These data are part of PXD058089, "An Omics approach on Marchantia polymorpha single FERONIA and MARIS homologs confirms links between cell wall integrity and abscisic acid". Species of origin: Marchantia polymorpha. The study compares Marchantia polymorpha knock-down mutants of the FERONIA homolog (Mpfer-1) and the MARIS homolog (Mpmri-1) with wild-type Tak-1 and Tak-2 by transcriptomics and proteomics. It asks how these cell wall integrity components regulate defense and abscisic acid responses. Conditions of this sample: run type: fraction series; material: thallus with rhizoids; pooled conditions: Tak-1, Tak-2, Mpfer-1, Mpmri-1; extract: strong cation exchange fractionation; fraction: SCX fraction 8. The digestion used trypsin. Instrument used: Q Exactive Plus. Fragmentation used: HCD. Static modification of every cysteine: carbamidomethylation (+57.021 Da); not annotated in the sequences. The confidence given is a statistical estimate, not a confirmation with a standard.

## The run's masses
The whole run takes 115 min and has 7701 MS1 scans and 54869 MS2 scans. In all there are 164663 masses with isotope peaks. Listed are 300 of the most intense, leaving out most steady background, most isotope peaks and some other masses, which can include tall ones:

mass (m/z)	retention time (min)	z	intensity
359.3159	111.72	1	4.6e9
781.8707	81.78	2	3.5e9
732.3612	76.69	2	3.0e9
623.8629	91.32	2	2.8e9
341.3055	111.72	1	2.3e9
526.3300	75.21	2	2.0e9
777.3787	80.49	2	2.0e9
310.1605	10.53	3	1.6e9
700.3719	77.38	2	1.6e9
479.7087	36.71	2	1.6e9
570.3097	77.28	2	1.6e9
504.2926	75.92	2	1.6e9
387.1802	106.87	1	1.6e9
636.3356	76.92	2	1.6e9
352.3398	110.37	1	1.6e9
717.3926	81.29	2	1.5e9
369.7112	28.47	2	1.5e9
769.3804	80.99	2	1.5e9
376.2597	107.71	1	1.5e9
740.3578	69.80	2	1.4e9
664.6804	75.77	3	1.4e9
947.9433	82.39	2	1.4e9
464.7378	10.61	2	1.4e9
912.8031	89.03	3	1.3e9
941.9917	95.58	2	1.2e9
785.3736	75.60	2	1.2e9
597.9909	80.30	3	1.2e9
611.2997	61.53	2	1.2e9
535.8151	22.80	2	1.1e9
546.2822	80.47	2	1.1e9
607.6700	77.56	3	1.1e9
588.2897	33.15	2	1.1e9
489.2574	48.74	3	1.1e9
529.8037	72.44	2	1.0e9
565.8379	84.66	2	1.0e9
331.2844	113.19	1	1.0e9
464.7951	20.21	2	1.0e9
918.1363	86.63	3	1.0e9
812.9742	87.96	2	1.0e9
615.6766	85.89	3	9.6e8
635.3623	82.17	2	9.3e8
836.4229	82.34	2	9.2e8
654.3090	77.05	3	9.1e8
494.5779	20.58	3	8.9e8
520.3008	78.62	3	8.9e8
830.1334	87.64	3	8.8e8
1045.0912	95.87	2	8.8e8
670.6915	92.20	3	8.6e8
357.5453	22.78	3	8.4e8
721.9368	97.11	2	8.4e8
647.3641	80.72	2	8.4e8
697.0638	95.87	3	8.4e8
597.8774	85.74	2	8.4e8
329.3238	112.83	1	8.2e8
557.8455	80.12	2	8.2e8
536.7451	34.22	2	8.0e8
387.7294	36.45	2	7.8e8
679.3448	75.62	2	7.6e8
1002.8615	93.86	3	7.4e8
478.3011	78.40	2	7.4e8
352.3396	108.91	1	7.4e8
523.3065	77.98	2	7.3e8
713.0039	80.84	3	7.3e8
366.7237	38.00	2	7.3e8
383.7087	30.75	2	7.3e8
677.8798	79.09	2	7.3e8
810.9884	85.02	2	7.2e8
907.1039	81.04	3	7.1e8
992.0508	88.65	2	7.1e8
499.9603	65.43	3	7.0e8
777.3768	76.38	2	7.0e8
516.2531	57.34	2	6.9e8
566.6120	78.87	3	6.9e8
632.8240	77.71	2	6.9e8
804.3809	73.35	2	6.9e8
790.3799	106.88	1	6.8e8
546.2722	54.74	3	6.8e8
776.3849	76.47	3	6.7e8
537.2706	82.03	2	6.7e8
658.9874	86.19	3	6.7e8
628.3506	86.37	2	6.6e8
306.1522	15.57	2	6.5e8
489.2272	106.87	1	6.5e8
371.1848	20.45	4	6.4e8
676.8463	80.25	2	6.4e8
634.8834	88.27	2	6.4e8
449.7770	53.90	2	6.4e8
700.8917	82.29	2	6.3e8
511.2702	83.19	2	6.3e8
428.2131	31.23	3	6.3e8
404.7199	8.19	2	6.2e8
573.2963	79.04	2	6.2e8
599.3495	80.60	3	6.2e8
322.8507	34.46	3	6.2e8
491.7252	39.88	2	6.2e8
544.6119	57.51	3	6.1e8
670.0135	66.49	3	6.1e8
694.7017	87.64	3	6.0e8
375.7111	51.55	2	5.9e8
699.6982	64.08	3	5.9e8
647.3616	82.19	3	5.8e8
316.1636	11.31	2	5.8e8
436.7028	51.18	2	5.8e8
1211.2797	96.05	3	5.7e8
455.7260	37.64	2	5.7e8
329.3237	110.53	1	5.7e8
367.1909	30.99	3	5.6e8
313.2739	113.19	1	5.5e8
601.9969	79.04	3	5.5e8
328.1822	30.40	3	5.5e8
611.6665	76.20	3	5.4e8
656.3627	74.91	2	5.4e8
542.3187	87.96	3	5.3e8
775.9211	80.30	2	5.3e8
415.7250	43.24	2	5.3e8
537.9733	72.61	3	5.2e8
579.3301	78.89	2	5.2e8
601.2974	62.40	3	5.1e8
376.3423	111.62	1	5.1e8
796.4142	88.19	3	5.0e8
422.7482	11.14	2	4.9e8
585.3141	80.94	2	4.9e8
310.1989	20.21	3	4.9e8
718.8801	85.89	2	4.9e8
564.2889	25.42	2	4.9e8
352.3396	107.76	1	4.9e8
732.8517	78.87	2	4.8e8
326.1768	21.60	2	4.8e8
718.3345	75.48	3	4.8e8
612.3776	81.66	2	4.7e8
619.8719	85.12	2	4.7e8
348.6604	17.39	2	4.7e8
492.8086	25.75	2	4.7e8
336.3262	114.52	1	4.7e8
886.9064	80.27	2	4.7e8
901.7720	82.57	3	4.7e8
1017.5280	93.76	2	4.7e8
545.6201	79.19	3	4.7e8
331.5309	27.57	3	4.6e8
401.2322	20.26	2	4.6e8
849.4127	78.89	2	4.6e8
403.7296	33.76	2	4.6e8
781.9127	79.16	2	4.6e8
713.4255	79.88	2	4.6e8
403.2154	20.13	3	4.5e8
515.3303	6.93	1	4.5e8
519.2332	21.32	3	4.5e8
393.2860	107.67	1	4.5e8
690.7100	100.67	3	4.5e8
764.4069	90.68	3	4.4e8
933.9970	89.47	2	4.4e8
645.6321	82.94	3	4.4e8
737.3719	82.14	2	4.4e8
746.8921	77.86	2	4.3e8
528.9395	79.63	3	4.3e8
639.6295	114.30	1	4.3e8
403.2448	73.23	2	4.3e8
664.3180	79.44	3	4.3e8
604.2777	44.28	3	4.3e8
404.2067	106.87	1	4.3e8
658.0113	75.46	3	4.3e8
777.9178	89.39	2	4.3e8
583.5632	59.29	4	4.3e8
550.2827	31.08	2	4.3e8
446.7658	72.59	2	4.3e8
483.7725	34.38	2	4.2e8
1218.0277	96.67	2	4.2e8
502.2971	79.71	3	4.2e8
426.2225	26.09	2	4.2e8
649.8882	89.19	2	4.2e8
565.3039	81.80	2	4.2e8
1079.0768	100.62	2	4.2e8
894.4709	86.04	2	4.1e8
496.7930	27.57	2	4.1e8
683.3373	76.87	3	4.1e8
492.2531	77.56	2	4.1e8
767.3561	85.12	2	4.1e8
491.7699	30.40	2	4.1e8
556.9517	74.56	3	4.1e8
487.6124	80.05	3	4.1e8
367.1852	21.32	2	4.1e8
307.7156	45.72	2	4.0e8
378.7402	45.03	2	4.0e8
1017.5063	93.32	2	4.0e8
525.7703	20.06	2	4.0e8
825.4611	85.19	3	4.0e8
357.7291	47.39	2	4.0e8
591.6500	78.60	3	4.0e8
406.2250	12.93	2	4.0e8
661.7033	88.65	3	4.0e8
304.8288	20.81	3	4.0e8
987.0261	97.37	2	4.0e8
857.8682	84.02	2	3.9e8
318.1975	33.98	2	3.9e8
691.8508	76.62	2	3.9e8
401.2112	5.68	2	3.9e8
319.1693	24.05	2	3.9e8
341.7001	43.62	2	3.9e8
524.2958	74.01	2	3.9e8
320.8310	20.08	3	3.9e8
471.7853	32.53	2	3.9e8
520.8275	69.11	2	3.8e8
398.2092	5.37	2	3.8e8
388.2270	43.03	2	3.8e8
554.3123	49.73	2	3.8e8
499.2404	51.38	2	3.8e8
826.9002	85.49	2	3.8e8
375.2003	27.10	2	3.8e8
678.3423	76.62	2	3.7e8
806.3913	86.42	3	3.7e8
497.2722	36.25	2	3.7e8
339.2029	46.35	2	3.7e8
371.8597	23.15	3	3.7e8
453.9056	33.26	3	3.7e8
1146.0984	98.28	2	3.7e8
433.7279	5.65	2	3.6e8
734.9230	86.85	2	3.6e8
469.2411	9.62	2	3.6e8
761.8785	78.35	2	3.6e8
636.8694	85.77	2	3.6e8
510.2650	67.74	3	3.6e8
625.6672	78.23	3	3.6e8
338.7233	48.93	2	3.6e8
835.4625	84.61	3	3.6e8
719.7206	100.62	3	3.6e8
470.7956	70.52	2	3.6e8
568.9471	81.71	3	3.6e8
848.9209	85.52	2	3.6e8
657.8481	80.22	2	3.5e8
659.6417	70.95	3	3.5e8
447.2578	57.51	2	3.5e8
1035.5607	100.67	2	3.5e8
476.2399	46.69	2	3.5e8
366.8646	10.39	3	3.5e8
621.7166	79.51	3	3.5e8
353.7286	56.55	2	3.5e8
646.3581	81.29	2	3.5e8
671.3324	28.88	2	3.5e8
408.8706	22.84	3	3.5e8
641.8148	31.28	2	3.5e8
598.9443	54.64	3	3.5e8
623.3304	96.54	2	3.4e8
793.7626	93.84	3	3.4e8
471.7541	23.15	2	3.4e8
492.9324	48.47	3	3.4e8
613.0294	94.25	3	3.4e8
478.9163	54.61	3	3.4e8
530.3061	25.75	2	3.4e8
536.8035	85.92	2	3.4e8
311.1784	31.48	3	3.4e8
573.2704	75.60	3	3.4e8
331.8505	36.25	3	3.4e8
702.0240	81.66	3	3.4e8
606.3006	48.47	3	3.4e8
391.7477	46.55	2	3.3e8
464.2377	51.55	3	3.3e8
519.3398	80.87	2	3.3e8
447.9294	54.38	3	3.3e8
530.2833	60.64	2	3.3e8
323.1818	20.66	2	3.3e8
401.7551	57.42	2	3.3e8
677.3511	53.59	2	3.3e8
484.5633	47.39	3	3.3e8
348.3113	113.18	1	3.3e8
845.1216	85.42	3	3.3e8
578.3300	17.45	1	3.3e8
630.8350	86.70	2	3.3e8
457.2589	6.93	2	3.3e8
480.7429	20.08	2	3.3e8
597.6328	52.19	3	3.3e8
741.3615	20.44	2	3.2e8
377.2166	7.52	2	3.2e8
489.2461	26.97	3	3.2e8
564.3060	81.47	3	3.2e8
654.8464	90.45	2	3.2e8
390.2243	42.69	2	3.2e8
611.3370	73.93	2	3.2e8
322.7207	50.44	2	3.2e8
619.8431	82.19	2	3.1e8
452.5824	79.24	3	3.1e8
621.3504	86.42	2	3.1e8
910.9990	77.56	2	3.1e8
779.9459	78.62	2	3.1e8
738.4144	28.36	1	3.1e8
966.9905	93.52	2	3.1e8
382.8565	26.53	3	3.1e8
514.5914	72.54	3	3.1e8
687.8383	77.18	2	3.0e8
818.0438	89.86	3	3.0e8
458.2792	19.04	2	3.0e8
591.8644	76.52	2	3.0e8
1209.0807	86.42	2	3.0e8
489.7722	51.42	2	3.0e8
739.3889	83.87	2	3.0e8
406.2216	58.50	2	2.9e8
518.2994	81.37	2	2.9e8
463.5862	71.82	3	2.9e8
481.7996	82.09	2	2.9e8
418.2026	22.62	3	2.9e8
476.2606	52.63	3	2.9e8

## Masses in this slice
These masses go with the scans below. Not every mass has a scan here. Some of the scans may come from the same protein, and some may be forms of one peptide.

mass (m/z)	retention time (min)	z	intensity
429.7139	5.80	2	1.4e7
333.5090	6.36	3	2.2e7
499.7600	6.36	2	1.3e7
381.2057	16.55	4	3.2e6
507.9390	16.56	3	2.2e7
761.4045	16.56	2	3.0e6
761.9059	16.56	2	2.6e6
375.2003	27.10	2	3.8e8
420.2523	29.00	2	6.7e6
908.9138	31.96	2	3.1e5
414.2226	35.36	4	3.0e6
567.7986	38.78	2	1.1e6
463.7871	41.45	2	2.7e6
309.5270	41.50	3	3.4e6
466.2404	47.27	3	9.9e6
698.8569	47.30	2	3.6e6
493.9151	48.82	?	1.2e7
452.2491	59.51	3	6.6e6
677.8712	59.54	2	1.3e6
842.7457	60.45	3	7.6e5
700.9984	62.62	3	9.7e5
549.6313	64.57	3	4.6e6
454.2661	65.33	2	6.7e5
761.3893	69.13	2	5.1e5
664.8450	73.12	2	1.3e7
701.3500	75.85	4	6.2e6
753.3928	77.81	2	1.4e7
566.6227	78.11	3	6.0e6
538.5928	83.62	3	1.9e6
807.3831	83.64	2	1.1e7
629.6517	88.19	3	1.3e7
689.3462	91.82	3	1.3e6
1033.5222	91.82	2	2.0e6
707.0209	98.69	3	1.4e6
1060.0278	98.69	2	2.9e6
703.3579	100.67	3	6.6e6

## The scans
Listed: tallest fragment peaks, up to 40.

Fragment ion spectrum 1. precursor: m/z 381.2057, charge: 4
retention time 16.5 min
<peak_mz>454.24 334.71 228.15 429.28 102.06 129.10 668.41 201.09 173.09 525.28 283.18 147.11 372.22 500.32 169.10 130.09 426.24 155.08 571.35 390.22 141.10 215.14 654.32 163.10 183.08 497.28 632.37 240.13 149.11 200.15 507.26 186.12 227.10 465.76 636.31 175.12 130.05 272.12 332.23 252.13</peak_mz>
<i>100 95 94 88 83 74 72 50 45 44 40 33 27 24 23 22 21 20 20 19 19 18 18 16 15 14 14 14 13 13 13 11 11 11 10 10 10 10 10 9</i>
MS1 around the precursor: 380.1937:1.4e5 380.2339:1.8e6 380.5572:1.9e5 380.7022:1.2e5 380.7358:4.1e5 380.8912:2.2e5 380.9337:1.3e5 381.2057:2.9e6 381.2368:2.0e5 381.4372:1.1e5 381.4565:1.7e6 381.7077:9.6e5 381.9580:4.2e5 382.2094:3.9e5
Call: RAPEAEAEPAAPGKK (99%)
Source protein: Pre-mRNA-processing factor 19 (Mp_4g08560, A0AAF6B7T1)
Peak identities:
102.06: imm(E)
129.10: y1-H2O
130.09: y1-NH3
141.10: AP-CO internal
147.11: y1
155.08: PG internal
163.10: b3 2+
169.10: AP internal
173.09: EA-CO internal
183.08: EA-H2O internal
186.12: GK internal
200.15: a2
201.09: EA internal
215.14: y4 2+
227.10: PE internal
228.15: b2
240.13: PAA internal
272.12: AEA internal
283.18: PGK internal
332.23: y3
334.71: y7 2+
390.22: y8-H2O 2+
426.24: a4
429.28: y4
454.24: b4
497.28: a5
500.32: y5
507.26: b5-H2O
525.28: b5
571.35: y6
636.31: b6-H2O
654.32: b6
668.41: y7

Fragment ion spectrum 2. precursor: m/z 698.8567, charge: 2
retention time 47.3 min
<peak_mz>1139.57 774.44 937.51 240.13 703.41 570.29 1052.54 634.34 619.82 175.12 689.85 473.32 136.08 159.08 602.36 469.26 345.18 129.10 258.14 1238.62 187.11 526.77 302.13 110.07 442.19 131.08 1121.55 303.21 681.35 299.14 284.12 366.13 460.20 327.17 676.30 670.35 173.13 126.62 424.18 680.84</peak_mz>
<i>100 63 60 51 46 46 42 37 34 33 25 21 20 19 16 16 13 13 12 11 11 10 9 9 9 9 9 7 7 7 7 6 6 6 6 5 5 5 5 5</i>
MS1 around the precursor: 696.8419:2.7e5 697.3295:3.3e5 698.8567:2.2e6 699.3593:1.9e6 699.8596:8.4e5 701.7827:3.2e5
Call: GTVSDYATEGLKR (99%)
Source protein: Uncharacterized protein (AXG93_3856s1070, A0A176VVZ2)
Peak identities:
131.08: a2
136.08: imm(Y)
159.08: b2
175.12: y1
187.11: VS internal
240.13: b3-H2O
258.14: b3
284.12: VSD-H2O internal
302.13: VSD internal
303.21: y2
327.17: b4-H2O
345.18: b4
366.13: SDY internal
442.19: b5-H2O
460.20: b5
469.26: y8 2+
473.32: y4
526.77: y9 2+
570.29: y10 2+
602.36: y5
619.82: y11 2+
670.35: y12 2+
676.30: b7-H2O
689.85: p-H2O 2+
703.41: y6
774.44: y7
937.51: y8
1052.54: y9
1121.55: y10-H2O
1139.57: y10
1238.62: y11

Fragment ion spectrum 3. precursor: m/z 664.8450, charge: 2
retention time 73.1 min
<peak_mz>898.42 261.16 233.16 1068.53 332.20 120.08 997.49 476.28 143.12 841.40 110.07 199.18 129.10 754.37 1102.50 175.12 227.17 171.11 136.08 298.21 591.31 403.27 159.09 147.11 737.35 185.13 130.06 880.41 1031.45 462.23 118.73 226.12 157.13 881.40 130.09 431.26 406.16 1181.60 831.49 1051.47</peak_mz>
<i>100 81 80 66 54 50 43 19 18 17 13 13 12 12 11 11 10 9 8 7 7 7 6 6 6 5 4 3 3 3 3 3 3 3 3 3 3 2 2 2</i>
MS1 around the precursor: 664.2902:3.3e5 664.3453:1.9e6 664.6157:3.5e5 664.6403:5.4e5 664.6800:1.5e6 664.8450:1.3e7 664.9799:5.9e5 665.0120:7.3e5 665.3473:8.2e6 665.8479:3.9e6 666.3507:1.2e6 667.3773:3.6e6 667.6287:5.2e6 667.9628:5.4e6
Call: FLAVGSYDSTIR (99%)
Source protein: DNA damage-binding protein 1 (AXG93_1838s1280, A0A176WEZ4)
Peak identities:
120.08: imm(F)
136.08: imm(Y)
143.12: AV-CO internal
157.13: LA-CO internal
171.11: AV internal
175.12: y1
185.13: LA internal
233.16: a2
261.16: b2
332.20: b3
403.27: a4
431.26: b4
476.28: y4
591.31: y5
737.35: y6-NH3
754.37: y6
841.40: y7
880.41: y8-H2O
881.40: y8-NH3
898.42: y8
997.49: y9
1068.53: y10

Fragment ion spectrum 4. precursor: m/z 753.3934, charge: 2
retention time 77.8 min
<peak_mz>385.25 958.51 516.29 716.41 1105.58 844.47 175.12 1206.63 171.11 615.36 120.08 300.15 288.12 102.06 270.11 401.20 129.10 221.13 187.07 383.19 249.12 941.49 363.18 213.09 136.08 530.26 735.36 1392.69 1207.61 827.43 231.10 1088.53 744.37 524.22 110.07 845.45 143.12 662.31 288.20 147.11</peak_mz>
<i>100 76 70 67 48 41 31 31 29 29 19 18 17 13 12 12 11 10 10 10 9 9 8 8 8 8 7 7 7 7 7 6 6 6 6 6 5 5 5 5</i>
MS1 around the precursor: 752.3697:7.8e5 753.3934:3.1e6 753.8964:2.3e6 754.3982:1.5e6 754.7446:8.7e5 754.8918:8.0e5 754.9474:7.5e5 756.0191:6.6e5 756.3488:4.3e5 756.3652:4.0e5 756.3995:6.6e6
Call: LGETFNQTVMPLR (99%)
Source protein: DNA damage-binding protein 1 (AXG93_1838s1280, A0A176WEZ4)
Peak identities:
102.06: imm(E)
120.08: imm(F)
143.12: a2
171.11: b2
175.12: y1
187.07: GE internal
213.09: ET-H2O internal
221.13: TF-CO internal
231.10: ET internal
249.12: TF internal
270.11: GET-H2O internal
288.12: GET internal
288.20: y2
300.15: b3
383.19: b4-H2O
385.25: y3
401.20: b4
516.29: y4
530.26: b5-H2O
615.36: y5
662.31: b6
716.41: y6
844.47: y7
941.49: y8-NH3
958.51: y8
1105.58: y9
1206.63: y10
1392.69: y12

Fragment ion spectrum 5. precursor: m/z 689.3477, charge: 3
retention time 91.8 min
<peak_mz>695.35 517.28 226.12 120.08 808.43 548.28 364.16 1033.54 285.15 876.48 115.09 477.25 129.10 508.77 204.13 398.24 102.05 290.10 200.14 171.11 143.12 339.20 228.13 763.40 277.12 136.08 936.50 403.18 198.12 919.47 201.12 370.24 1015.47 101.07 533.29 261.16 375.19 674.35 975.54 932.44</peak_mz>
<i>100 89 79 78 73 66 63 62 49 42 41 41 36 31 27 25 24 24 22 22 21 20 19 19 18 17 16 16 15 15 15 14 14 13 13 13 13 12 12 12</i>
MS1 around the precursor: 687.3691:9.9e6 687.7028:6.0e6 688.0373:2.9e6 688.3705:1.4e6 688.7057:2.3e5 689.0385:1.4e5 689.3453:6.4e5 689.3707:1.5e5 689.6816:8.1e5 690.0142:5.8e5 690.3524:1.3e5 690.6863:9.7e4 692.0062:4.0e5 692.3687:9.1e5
Call: VANLFEEETPQLFALCGK (99%)
Source protein: DNA damage-binding protein 1 (AXG93_1838s1280, A0A176WEZ4)
Peak identities:
101.07: imm(Q)
102.05: imm(E)
120.08: imm(F)
129.10: y1-H2O
143.12: a2
171.11: b2
198.12: PQ-CO internal
200.14: NL-CO internal
204.13: y2
226.12: PQ internal
228.13: NL internal
261.16: LF internal
277.12: FE internal
285.15: b3
339.20: PQL internal
364.16: y3
370.24: a4
398.24: b4
477.25: y4
508.77: y9-NH3 2+
517.28: y9 2+
548.28: y5
674.35: b6
695.35: y6
808.43: y7
919.47: y8-NH3
932.44: b8
936.50: y8
1015.47: b9-H2O
1033.54: y9

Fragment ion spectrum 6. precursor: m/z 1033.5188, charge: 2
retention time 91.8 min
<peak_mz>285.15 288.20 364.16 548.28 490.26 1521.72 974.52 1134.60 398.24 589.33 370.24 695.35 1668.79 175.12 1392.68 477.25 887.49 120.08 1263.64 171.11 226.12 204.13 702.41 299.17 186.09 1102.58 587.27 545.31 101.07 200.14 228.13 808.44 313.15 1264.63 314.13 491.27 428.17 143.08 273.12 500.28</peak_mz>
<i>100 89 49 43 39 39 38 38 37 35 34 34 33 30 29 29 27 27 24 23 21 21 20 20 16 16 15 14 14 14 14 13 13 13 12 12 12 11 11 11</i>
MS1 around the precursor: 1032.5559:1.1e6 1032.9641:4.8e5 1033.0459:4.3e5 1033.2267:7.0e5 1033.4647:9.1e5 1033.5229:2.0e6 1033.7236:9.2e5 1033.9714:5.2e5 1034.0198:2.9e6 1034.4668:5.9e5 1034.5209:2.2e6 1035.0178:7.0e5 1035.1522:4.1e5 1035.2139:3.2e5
The same neutral mass as scan 5, at another charge and at about the same time. The peaks in common include that scan's b3, b4, y2, y3, y4, y5, y6 and y7.
Call: VANLFEEETPQLFALCGK (99%)
Source protein: DNA damage-binding protein 1 (AXG93_1838s1280, A0A176WEZ4)
Peak identities:
101.07: imm(Q)
120.08: imm(F)
171.11: b2
186.09: AN internal
200.14: NL-CO internal
204.13: y2
226.12: PQ internal
228.13: NL internal
285.15: b3
299.17: ANL internal
364.16: y3
370.24: a4
398.24: b4
477.25: y4
545.31: b5
548.28: y5
695.35: y6
808.44: y7
1134.60: y10
1263.64: y11
1392.68: y12
1521.72: y13
1668.79: y14

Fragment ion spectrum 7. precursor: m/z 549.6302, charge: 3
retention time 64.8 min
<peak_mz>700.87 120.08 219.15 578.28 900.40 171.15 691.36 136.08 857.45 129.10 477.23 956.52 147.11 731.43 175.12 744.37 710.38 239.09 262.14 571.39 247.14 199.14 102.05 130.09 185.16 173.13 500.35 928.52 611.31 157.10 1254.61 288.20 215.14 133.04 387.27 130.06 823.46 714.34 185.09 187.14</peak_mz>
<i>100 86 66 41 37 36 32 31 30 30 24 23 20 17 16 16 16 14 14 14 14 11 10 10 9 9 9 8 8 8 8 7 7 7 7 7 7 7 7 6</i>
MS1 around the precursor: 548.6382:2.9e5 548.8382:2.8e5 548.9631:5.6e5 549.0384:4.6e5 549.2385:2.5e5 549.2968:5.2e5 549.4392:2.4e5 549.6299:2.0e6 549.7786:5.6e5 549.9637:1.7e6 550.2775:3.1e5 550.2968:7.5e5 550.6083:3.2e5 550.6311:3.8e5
Call: FVPRDELVLTGSADK (99%)
Source protein: Pre-mRNA-processing factor 19 (Mp_4g08560, A0AAF6B7T1)
Peak identities:
102.05: imm(E)
120.08: imm(F)
129.10: y1-H2O
130.09: y1-NH3
147.11: y1
187.14: LT-CO internal
215.14: LT internal
219.15: a2
247.14: b2
262.14: y2
477.23: y5
578.28: y6
611.31: PRDEL internal
691.36: y7
700.87: y13 2+
710.38: PRDELV internal
744.37: b6
857.45: b7
928.52: a8
956.52: b8

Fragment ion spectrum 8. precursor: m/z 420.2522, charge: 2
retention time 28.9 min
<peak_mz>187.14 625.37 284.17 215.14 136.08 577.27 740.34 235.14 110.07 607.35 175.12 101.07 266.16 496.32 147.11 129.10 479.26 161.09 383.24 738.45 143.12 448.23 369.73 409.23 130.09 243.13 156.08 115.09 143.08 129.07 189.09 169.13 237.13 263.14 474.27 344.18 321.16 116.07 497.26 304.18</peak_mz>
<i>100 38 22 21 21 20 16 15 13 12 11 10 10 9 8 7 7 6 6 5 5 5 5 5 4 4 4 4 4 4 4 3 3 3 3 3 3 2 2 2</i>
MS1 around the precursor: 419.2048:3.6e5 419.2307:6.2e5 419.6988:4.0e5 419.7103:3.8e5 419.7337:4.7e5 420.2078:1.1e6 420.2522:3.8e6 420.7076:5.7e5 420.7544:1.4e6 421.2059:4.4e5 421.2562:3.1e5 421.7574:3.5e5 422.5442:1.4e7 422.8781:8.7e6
Call: TLELVHK (99%)
Source protein: DNA damage-binding protein 1 (AXG93_1838s1280, A0A176WEZ4)
Peak identities:
110.07: imm(H)
129.10: y1-H2O
130.09: y1-NH3
147.11: y1
187.14: a2
215.14: b2
237.13: VH internal
243.13: LE internal
266.16: y2-H2O
284.17: y2
304.18: y5-H2O 2+
344.18: b3
369.73: y6 2+
383.24: y3
479.26: ELVH internal
496.32: y4
607.35: y5-H2O
625.37: y5
738.45: y6

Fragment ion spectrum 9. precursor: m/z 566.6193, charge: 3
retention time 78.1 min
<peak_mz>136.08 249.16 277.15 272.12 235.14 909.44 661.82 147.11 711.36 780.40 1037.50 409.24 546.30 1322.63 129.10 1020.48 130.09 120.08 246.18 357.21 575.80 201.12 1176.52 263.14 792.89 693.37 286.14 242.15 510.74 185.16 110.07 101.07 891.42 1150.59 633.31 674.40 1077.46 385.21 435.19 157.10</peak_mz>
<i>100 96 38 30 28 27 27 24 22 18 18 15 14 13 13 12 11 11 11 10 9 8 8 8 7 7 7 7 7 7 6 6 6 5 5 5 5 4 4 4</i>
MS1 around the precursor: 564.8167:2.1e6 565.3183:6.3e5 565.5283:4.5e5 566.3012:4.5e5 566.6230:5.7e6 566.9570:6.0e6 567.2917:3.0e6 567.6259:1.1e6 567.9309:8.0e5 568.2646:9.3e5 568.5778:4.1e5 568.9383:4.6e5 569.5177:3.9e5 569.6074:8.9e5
Call: IYVGDLQESFHYVK (90%)
Source protein: DNA damage-binding protein 1 (AXG93_1838s1280, A0A176WEZ4)
Peak identities:
101.07: imm(Q)
110.07: imm(H)
120.08: imm(F)
129.10: y1-H2O
130.09: y1-NH3
136.08: imm(Y)
147.11: y1
157.10: VG internal
235.14: YV-CO internal
242.15: LQ internal
246.18: y2
249.16: a2
263.14: YV internal
272.12: VGD internal
277.15: b2
286.14: GDL internal
385.21: VGDL internal
409.24: y3
510.74: y8-NH3 2+
546.30: y4
575.80: y9 2+
633.31: y10 2+
661.82: y11 2+
693.37: y5
711.36: y12 2+
780.40: y6
792.89: y13 2+
909.44: y7
1020.48: y8-NH3
1037.50: y8
1150.59: y9
1322.63: y11

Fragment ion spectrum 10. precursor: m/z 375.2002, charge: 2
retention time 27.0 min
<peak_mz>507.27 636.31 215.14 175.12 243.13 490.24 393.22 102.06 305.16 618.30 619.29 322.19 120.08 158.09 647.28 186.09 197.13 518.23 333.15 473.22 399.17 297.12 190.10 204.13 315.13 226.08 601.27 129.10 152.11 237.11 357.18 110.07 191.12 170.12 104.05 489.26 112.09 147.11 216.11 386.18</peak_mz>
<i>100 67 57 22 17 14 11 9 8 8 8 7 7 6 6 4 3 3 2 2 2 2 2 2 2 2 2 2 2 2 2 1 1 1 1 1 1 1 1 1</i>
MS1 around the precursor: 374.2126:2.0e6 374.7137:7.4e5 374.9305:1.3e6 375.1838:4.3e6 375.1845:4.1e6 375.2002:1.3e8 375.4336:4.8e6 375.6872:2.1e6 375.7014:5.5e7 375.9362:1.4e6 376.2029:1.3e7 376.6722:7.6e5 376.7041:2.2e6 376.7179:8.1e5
Call: unidentified

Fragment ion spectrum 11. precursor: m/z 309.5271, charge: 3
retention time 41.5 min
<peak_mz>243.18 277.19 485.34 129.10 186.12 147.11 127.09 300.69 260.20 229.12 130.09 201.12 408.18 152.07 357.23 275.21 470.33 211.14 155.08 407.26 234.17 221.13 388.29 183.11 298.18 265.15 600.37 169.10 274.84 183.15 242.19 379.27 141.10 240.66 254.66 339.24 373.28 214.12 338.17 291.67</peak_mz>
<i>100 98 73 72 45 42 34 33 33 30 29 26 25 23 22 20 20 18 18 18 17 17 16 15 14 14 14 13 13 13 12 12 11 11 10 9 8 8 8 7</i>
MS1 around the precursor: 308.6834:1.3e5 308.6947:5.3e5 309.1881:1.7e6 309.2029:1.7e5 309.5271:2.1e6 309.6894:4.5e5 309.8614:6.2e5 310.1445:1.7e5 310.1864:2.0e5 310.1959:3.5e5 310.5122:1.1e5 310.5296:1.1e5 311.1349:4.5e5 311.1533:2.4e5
Call: NVLDPLKK (99%)
Source protein: VWFA domain-containing protein (AXG93_1478s1140, A0A176VMM9)
Peak identities:
129.10: y1-H2O
130.09: y1-NH3
147.11: y1
186.12: a2
214.12: b2
243.18: y4 2+
275.21: y2
300.69: y5 2+
339.24: PLK internal
357.23: y6 2+
388.29: y3
485.34: y4
600.37: y5

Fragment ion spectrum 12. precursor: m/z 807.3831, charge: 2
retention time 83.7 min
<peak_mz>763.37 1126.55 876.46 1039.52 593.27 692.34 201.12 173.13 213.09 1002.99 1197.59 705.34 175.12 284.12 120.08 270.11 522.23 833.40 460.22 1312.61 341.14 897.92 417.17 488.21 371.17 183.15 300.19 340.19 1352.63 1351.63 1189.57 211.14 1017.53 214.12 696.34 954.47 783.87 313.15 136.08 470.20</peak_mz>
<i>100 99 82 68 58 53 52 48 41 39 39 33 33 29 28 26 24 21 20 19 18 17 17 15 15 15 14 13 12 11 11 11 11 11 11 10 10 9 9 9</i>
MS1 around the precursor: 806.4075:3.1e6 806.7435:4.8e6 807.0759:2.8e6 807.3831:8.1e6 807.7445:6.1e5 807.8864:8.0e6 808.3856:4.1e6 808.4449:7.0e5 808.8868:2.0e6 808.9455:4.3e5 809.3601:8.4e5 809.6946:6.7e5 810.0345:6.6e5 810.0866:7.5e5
Call: FGPDASYLAVATMDR (99%)
Source protein: Pre-mRNA-processing factor 19 (Mp_4g08560, A0AAF6B7T1)
Peak identities:
120.08: imm(F)
136.08: imm(Y)
175.12: y1
213.09: PD internal
270.11: GPD internal
284.12: PDA internal
341.14: GPDA internal
417.17: b4
460.22: a5
470.20: b5-H2O
488.21: b5
522.23: y4
593.27: y5
692.34: y6
696.34: y13-H2O 2+
705.34: y13 2+
763.37: y7
876.46: y8
1039.52: y9
1126.55: y10
1197.59: y11
1312.61: y12

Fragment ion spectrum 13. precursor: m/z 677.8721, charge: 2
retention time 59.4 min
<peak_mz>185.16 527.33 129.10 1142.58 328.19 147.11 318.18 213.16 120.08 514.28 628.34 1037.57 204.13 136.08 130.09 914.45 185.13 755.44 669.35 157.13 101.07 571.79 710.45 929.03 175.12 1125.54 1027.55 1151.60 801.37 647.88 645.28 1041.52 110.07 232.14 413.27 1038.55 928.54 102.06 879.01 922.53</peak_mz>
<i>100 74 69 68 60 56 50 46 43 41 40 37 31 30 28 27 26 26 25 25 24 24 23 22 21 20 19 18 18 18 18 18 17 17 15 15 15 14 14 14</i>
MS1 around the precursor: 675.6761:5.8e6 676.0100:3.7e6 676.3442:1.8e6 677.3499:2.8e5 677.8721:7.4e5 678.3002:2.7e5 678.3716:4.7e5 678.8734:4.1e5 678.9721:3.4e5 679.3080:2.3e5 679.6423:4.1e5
Call: VLDILRPDDNGK (99%)
Source protein: DNA damage-binding protein 1 (AXG93_1838s1280, A0A176WEZ4)
Peak identities:
129.10: y1-H2O
130.09: y1-NH3
147.11: y1
185.16: a2
204.13: y2
213.16: b2
318.18: y3
328.19: b3
514.28: y9 2+
571.79: y10 2+
628.34: y11 2+
645.28: y6
669.35: p-NH3 2+
710.45: b6
801.37: y7
922.53: b8
1027.55: y9
1037.57: b9
1125.54: y10-NH3
1142.58: y10
1151.60: b10

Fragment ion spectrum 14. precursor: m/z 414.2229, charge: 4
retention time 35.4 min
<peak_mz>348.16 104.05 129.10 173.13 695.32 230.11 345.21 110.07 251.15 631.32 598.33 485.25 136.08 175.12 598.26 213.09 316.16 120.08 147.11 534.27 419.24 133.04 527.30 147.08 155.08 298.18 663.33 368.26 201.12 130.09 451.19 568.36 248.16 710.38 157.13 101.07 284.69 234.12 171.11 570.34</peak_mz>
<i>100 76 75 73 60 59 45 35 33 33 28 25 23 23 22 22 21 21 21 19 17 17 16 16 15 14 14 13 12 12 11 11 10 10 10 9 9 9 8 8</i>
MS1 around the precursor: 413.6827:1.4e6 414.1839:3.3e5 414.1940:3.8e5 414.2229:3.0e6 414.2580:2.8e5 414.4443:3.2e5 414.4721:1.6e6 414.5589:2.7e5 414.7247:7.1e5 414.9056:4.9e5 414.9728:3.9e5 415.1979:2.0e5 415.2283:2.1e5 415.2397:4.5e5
Call: TVKPGICSTDIHPTK (99%)
Source protein: Pre-mRNA-processing factor 19 (Mp_4g08560, A0AAF6B7T1)
Peak identities:
110.07: imm(H)
129.10: y1-H2O
130.09: y1-NH3
133.04: imm(C(cam))
147.11: y1
173.13: a2
201.12: b2
248.16: y2
298.18: y5 2+
345.21: y3
485.25: y13 3+
663.33: y12 2+
710.38: y6

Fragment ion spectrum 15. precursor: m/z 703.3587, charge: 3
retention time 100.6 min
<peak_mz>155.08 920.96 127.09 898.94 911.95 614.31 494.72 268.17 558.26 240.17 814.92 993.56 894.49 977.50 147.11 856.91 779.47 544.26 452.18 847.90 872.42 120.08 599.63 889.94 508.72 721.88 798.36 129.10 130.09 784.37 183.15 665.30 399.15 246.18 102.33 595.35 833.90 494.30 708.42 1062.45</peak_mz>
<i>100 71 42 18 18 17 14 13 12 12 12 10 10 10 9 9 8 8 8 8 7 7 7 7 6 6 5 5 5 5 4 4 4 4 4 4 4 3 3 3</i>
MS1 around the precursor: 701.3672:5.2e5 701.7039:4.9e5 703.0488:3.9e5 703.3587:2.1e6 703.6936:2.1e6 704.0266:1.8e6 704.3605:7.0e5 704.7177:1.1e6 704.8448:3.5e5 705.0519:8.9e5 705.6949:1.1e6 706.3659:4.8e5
Call: not identified

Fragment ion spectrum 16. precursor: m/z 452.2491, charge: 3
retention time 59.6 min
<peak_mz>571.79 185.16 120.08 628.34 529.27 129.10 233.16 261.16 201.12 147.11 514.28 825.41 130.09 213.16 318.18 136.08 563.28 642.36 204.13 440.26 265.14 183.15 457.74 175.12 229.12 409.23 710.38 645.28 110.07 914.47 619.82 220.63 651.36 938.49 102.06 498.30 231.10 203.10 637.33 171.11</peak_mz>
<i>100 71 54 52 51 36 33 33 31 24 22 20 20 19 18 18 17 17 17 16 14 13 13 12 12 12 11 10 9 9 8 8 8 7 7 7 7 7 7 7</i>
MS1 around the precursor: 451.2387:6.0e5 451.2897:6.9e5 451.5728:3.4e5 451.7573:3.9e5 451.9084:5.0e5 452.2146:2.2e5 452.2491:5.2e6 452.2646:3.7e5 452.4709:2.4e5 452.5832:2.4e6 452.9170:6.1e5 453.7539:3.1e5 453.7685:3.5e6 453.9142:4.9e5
Same neutral mass as scan 13, in a different charge state and at about the same time. The peaks in common include that scan's b2, y1, y2, y3, y6, y9 2+, y10 2+ and y11 2+.
Call: VLDILRPDDNGK (99%)
Source protein: DNA damage-binding protein 1 (AXG93_1838s1280, A0A176WEZ4)
Peak identities:
129.10: y1-H2O
130.09: y1-NH3
147.11: y1
185.16: a2
201.12: LD-CO internal
204.13: y2
213.16: b2
229.12: LD internal
318.18: y3
457.74: y8 2+
498.30: DILR internal
514.28: y9 2+
563.28: y10-NH3 2+
571.79: y10 2+
619.82: y11-NH3 2+
628.34: y11 2+
645.28: y6
914.47: y8

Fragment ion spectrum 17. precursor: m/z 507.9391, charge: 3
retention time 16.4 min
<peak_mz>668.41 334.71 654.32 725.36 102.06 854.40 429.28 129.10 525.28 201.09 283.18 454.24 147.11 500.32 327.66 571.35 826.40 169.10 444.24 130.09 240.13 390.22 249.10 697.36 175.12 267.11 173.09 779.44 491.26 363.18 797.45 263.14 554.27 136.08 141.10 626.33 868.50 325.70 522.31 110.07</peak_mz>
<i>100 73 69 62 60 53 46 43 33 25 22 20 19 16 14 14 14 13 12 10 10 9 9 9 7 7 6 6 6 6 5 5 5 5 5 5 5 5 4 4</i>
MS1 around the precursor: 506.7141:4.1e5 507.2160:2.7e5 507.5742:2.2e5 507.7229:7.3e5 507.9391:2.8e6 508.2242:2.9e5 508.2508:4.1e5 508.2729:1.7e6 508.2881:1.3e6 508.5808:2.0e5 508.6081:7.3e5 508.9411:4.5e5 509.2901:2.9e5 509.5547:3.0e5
The same neutral mass as scan 1, in a different charge state and at about the same time. Recurring here: scan 1's b5, b6, y1, y4, y5, y6, y7 and y7 2+.
Call: RAPEAEAEPAAPGKK (99%)
Source protein: Pre-mRNA-processing factor 19 (Mp_4g08560, A0AAF6B7T1)
Peak identities:
102.06: imm(E)
129.10: y1-H2O
130.09: y1-NH3
141.10: AP-CO internal
147.11: y1
169.10: AP internal
173.09: EA-CO internal
201.09: EA internal
240.13: PAA internal
263.14: b5 2+
283.18: PGK internal
327.66: b6 2+
334.71: y7 2+
363.18: b7 2+
390.22: y8-H2O 2+
429.28: y4
454.24: b4
500.32: y5
522.31: PAAPGK internal
525.28: b5
571.35: y6
654.32: b6
668.41: y7
697.36: a7
725.36: b7
779.44: y8-H2O
797.45: y8
826.40: a8
854.40: b8

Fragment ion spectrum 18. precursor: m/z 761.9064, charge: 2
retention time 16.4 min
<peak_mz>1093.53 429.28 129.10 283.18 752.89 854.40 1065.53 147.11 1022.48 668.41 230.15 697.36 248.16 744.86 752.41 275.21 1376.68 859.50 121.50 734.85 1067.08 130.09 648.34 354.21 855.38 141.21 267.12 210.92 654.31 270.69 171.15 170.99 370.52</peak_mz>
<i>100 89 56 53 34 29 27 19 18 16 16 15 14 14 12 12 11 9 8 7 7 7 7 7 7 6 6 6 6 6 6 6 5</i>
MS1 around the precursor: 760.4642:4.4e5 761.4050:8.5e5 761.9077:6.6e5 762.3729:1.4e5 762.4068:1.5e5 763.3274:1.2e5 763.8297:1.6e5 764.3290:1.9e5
Call: RAPEAEAEPAAPGKK at M+1 (90%)
Source protein: Pre-mRNA-processing factor 19 (Mp_4g08560, A0AAF6B7T1)
Peak identities:
129.10: y1-H2O
130.09: y1-NH3
147.11: y1
275.21: y2
283.18: PGK internal
354.21: APGK internal
429.28: y4
654.31: b6
668.41: y7
752.89: p-NH3 2+
854.40: b8
1022.48: b10
1065.53: a11
1093.53: b11

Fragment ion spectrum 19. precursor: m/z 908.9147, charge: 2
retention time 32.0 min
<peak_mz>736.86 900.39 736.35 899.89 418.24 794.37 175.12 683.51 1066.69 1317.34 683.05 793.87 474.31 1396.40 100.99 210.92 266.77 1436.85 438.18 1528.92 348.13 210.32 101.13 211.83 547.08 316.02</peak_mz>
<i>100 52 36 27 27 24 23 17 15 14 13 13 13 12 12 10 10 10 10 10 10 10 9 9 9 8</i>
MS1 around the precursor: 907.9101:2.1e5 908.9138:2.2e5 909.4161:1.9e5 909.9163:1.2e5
Call: unidentified

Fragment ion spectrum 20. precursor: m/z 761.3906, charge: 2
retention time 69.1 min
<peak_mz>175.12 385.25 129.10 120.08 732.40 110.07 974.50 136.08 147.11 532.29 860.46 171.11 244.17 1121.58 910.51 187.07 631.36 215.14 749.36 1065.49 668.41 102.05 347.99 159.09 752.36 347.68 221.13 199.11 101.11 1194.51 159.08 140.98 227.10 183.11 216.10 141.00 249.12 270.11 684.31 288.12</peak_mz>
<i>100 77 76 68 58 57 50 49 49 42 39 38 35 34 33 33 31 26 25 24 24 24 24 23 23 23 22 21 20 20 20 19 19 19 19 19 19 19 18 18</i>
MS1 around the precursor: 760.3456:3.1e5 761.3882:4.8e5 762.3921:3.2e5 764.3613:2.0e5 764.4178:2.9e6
Relative to scan 4, this peptide measures about 15.99 Da heavier. The peaks in common include that scan's b2, y1 and y3. Shifted by that mass: that scan's y4 to 532.29, y5 to 631.36, y6 to 732.40, y7 to 860.46, y8 to 974.50.
Call: LGETFNQTVM[+15.9949]PLR (99%)
Source protein: DNA damage-binding protein 1 (AXG93_1838s1280, A0A176WEZ4)
Peak identities:
102.05: imm(E)
120.08: imm(F)
171.11: b2
175.12: y1
270.11: GET-H2O internal
288.12: GET internal
385.25: y3
532.29: y4
631.36: y5
668.41: y6-CH4SO
732.40: y6
860.46: y7
910.51: y8-CH4SO
974.50: y8
1121.58: y9

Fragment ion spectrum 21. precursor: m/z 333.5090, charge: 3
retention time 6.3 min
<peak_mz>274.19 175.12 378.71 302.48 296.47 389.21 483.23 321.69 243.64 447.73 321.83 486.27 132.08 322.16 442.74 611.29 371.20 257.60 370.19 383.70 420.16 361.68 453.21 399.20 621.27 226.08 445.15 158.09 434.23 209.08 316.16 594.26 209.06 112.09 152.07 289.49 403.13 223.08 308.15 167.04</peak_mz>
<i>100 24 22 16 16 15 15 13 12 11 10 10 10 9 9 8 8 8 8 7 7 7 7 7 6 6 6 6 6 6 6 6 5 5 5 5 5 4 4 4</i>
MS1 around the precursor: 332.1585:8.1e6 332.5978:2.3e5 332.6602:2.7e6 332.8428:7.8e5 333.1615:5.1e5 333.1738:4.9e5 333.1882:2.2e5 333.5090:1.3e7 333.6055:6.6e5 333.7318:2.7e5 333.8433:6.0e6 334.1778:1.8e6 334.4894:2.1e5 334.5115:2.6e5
Call: NQNRPDVR (99%)
Source protein: DNA damage-binding protein 1 (AXG93_1838s1280, A0A176WEZ4)
Peak identities:
112.09: imm(R-NH3)
158.09: y1-NH3
175.12: y1
226.08: b2-NH3
243.64: y4 2+
274.19: y2
321.69: y5 2+
370.19: y6-NH3 2+
371.20: y3-H2O
378.71: y6 2+
389.21: y3
434.23: y7-NH3 2+
442.74: y7 2+
483.23: NRPD internal
486.27: y4

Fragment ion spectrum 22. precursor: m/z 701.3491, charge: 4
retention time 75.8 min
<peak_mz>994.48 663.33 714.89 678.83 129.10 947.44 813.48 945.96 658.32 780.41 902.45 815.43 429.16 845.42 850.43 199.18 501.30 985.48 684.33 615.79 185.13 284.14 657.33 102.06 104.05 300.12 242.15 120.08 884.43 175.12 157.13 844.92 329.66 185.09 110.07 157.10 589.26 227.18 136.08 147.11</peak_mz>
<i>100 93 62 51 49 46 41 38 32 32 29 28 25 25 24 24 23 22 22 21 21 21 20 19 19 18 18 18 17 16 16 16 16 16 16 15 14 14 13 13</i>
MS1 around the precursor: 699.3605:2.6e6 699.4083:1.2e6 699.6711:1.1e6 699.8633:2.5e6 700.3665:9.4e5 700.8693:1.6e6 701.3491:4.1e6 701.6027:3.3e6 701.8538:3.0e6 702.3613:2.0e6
Call: IAGPSFEIPSDEMGTVDDKPSKPSGLK (90%)
Source protein: Complex 1 LYR protein domain-containing protein (AXG93_2779s1100, A0A176W4V0)
Peak identities:
102.06: imm(E)
104.05: imm(M)
120.08: imm(F)
129.10: y1-H2O
147.11: y1
157.10: PS-CO internal
157.13: a2
185.09: PS internal
185.13: b2
242.15: b3
300.12: PSD internal
429.16: PSDE internal
501.30: y5
663.33: y19 3+
684.33: b7-H2O
714.89: y14 2+
780.41: y15 2+
813.48: y8
815.43: b8
844.92: y16 2+
845.42: y16 2+ iso1
902.45: y17 2+
945.96: y18 2+
985.48: y19-H2O 2+
994.48: y19 2+

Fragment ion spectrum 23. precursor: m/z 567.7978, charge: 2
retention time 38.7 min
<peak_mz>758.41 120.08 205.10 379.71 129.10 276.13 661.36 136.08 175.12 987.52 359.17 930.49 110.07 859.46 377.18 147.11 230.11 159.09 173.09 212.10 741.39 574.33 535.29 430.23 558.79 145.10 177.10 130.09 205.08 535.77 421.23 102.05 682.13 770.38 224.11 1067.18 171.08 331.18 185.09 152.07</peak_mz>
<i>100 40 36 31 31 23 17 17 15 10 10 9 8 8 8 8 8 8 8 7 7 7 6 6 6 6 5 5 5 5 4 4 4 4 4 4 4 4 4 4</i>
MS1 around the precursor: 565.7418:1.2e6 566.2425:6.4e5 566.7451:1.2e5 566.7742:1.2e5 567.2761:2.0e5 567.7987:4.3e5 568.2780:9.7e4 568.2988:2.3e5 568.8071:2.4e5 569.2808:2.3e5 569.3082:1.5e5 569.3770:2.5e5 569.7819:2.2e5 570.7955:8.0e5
Call: FGATPSGQTIR (99%)
Source protein: Late embryogenesis abundant protein LEA-2 subgroup domain-containing protein (AXG93_3822s1130, A0A176WJY0)
Peak identities:
120.08: imm(F)
145.10: AT-CO internal
173.09: AT internal
175.12: y1
177.10: a2
185.09: PS internal
205.10: b2
212.10: QT-H2O internal
230.11: QT internal
276.13: b3
359.17: b4-H2O
377.18: b4
379.71: y7 2+
421.23: y8-H2O 2+
430.23: y8 2+
558.79: p-H2O 2+
574.33: y5
661.36: y6
741.39: y7-NH3
758.41: y7
859.46: y8
987.52: y10

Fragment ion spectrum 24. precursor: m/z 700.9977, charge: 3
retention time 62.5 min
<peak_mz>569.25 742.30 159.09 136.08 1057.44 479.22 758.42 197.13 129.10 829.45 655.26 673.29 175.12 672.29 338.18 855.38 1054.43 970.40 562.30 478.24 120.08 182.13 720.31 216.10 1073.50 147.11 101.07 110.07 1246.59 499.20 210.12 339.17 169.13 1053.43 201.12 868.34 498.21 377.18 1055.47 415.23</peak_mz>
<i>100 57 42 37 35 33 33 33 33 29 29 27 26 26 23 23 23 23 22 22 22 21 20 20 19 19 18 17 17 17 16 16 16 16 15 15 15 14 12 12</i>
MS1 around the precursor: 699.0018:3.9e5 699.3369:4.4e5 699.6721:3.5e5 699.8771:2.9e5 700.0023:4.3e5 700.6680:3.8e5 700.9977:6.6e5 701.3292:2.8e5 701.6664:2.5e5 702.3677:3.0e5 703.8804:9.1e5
Call: YRIEPVASQSDLSYDSDR (99%)
Source protein: Uncharacterized protein (AXG93_509s1520, A0A176W9I3)
Peak identities:
101.07: imm(Q)
136.08: imm(Y)
175.12: y1
377.18: y3
415.23: b7 2+
562.30: b4
655.26: y5
672.29: y12 2+
742.30: y6
758.42: b6
829.45: b7
855.38: y7
970.40: y8
1057.44: y9
1246.59: b11

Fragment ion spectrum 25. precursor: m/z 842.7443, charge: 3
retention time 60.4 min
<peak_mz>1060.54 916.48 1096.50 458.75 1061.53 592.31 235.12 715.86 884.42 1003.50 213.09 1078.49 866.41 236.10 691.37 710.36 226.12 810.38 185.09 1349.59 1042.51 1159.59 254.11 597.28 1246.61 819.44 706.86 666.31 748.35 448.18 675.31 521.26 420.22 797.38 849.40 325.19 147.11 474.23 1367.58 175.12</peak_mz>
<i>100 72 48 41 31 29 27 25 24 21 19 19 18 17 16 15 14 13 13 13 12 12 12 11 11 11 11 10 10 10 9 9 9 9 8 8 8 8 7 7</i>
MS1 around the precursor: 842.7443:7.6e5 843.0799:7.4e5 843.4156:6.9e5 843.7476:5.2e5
Call: HPTQFVSSPDPSSVGSPQVATTGSR (99%)
Source protein: VWFA domain-containing protein (AXG93_1478s1140, A0A176VMM9)
Peak identities:
175.12: y1
185.09: SP internal
213.09: PD internal
226.12: PQ internal
235.12: b2
325.19: PQV internal
420.22: y4
458.75: y9 2+
474.23: PTQF internal
521.26: y5
592.31: y6
597.28: b11 2+
675.31: b13-H2O 2+
691.37: y7
706.86: y15-H2O 2+
710.36: b6
715.86: y15 2+
797.38: b7
819.44: y8
866.41: b8-H2O
884.42: b8
916.48: y9
1003.50: y10
1042.51: y11-H2O
1060.54: y11
1078.49: b10-H2O
1096.50: b10
1159.59: y12
1246.61: y13
1349.59: b13-H2O

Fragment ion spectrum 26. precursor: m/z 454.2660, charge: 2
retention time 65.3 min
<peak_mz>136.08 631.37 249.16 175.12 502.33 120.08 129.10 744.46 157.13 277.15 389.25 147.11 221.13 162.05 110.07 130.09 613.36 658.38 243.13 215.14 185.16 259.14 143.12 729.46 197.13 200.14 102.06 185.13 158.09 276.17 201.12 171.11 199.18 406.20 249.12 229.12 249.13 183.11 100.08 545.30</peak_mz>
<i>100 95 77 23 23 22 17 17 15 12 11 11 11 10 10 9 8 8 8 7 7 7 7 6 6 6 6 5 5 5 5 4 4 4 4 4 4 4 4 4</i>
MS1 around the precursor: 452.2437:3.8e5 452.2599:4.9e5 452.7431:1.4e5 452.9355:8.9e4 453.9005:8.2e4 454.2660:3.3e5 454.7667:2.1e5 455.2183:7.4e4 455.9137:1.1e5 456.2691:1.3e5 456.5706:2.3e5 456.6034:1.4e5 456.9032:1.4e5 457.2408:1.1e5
Call: unknown

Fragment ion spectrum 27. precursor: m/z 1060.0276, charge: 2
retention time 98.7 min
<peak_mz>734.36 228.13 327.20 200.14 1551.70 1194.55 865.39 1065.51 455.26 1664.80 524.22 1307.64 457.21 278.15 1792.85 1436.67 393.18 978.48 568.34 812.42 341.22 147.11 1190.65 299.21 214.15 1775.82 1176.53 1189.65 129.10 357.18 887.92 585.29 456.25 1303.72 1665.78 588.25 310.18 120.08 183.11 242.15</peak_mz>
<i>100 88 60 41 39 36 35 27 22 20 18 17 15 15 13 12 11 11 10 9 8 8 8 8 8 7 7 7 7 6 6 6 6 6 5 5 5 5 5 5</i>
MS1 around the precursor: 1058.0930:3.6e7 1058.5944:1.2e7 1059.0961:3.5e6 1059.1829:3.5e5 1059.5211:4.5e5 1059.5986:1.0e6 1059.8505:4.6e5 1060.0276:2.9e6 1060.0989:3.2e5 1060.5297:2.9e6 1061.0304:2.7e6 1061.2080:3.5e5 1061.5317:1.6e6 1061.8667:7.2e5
Call: NLVQIDEIESLMPIMDMK (99%)
Source protein: DNA damage-binding protein 1 (AXG93_1838s1280, A0A176WEZ4)
Peak identities:
129.10: y1-H2O
147.11: y1
200.14: a2
214.15: QI-CO internal
228.13: b2
242.15: QI internal
278.15: y2
299.21: a3
310.18: b3-NH3
327.20: b3
341.22: LVQ internal
357.18: QID internal
393.18: y3
455.26: b4
456.25: VQID internal
457.21: PIMD internal
524.22: y4
568.34: b5
588.25: PIMDM internal
734.36: y6
812.42: b7
865.39: y7
887.92: y15-H2O 2+
978.48: y8
1065.51: y9
1176.53: y10-H2O
1194.55: y10
1307.64: y11
1436.67: y12
1551.70: y13
1664.80: y14
1775.82: y15-NH3
1792.85: y15

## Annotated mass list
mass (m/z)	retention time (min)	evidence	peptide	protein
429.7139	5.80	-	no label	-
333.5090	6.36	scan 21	NQNRPDVR	DNA damage-binding protein 1 (A0A176WEZ4)
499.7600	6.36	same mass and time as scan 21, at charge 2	NQNRPDVR	DNA damage-binding protein 1 (A0A176WEZ4)
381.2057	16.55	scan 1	RAPEAEAEPAAPGKK	Pre-mRNA-processing factor 19 (A0AAF6B7T1)
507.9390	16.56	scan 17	RAPEAEAEPAAPGKK	Pre-mRNA-processing factor 19 (A0AAF6B7T1)
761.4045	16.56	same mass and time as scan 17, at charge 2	RAPEAEAEPAAPGKK	Pre-mRNA-processing factor 19 (A0AAF6B7T1)
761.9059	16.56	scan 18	RAPEAEAEPAAPGKK at M+1	Pre-mRNA-processing factor 19 (A0AAF6B7T1)
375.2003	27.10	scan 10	no label	-
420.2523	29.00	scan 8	TLELVHK	DNA damage-binding protein 1 (A0A176WEZ4)
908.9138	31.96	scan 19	no label	-
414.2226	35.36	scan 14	TVKPGICSTDIHPTK	Pre-mRNA-processing factor 19 (A0AAF6B7T1)
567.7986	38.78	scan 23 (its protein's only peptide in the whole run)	FGATPSGQTIR	Late embryogenesis abundant protein LEA-2 subgroup domain-containing protein (A0A176WJY0) (rests on one peptide)
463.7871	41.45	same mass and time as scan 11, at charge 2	NVLDPLKK	VWFA domain-containing protein (A0A176VMM9)
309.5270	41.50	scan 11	NVLDPLKK	VWFA domain-containing protein (A0A176VMM9)
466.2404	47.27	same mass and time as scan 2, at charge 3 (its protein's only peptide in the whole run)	GTVSDYATEGLKR	Uncharacterized protein (A0A176VVZ2) (rests on one peptide)
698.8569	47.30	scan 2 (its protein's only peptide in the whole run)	GTVSDYATEGLKR	Uncharacterized protein (A0A176VVZ2) (rests on one peptide)
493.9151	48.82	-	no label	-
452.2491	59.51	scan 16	VLDILRPDDNGK	DNA damage-binding protein 1 (A0A176WEZ4)
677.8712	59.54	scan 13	VLDILRPDDNGK	DNA damage-binding protein 1 (A0A176WEZ4)
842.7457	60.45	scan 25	HPTQFVSSPDPSSVGSPQVATTGSR	VWFA domain-containing protein (A0A176VMM9)
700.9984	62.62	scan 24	YRIEPVASQSDLSYDSDR	Uncharacterized protein (A0A176W9I3)
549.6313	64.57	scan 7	FVPRDELVLTGSADK	Pre-mRNA-processing factor 19 (A0AAF6B7T1)
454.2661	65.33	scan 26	no label	-
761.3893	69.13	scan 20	LGETFNQTVM[+15.9949]PLR	DNA damage-binding protein 1 (A0A176WEZ4)
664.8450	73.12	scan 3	FLAVGSYDSTIR	DNA damage-binding protein 1 (A0A176WEZ4)
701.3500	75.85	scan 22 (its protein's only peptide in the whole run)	IAGPSFEIPSDEMGTVDDKPSKPSGLK	Complex 1 LYR protein domain-containing protein (A0A176W4V0) (rests on one peptide)
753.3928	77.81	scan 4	LGETFNQTVMPLR	DNA damage-binding protein 1 (A0A176WEZ4)
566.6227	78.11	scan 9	IYVGDLQESFHYVK	DNA damage-binding protein 1 (A0A176WEZ4)
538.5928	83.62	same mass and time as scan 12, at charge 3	FGPDASYLAVATMDR	Pre-mRNA-processing factor 19 (A0AAF6B7T1)
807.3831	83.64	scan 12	FGPDASYLAVATMDR	Pre-mRNA-processing factor 19 (A0AAF6B7T1)
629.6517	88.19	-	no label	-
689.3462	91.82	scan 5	VANLFEEETPQLFALCGK	DNA damage-binding protein 1 (A0A176WEZ4)
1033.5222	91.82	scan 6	VANLFEEETPQLFALCGK	DNA damage-binding protein 1 (A0A176WEZ4)
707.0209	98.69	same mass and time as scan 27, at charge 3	NLVQIDEIESLMPIMDMK	DNA damage-binding protein 1 (A0A176WEZ4)
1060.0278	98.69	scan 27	NLVQIDEIESLMPIMDMK	DNA damage-binding protein 1 (A0A176WEZ4)
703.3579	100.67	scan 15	no label	-

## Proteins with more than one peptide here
- Scans 1, 7, 12, 14, 17 and 18: 4 peptides of Pre-mRNA-processing factor 19 (Mp_4g08560, A0AAF6B7T1). These scans cover residues 153-167, 220-234, 272-286 and 492-506 of its 525 residues.
- Scans 3, 4, 5, 6, 8, 9, 13, 16, 20, 21 and 27: 8 peptides of DNA damage-binding protein 1 (AXG93_1838s1280, A0A176WEZ4). These scans cover residues 37-48, 259-266, 393-428, 602-613, 766-778, 934-940 and 998-1011 of its 1214 residues.
- Scans 11 and 25: 2 peptides of VWFA domain-containing protein (AXG93_1478s1140, A0A176VMM9). These scans cover residues 205-212 and 578-602 of its 627 residues.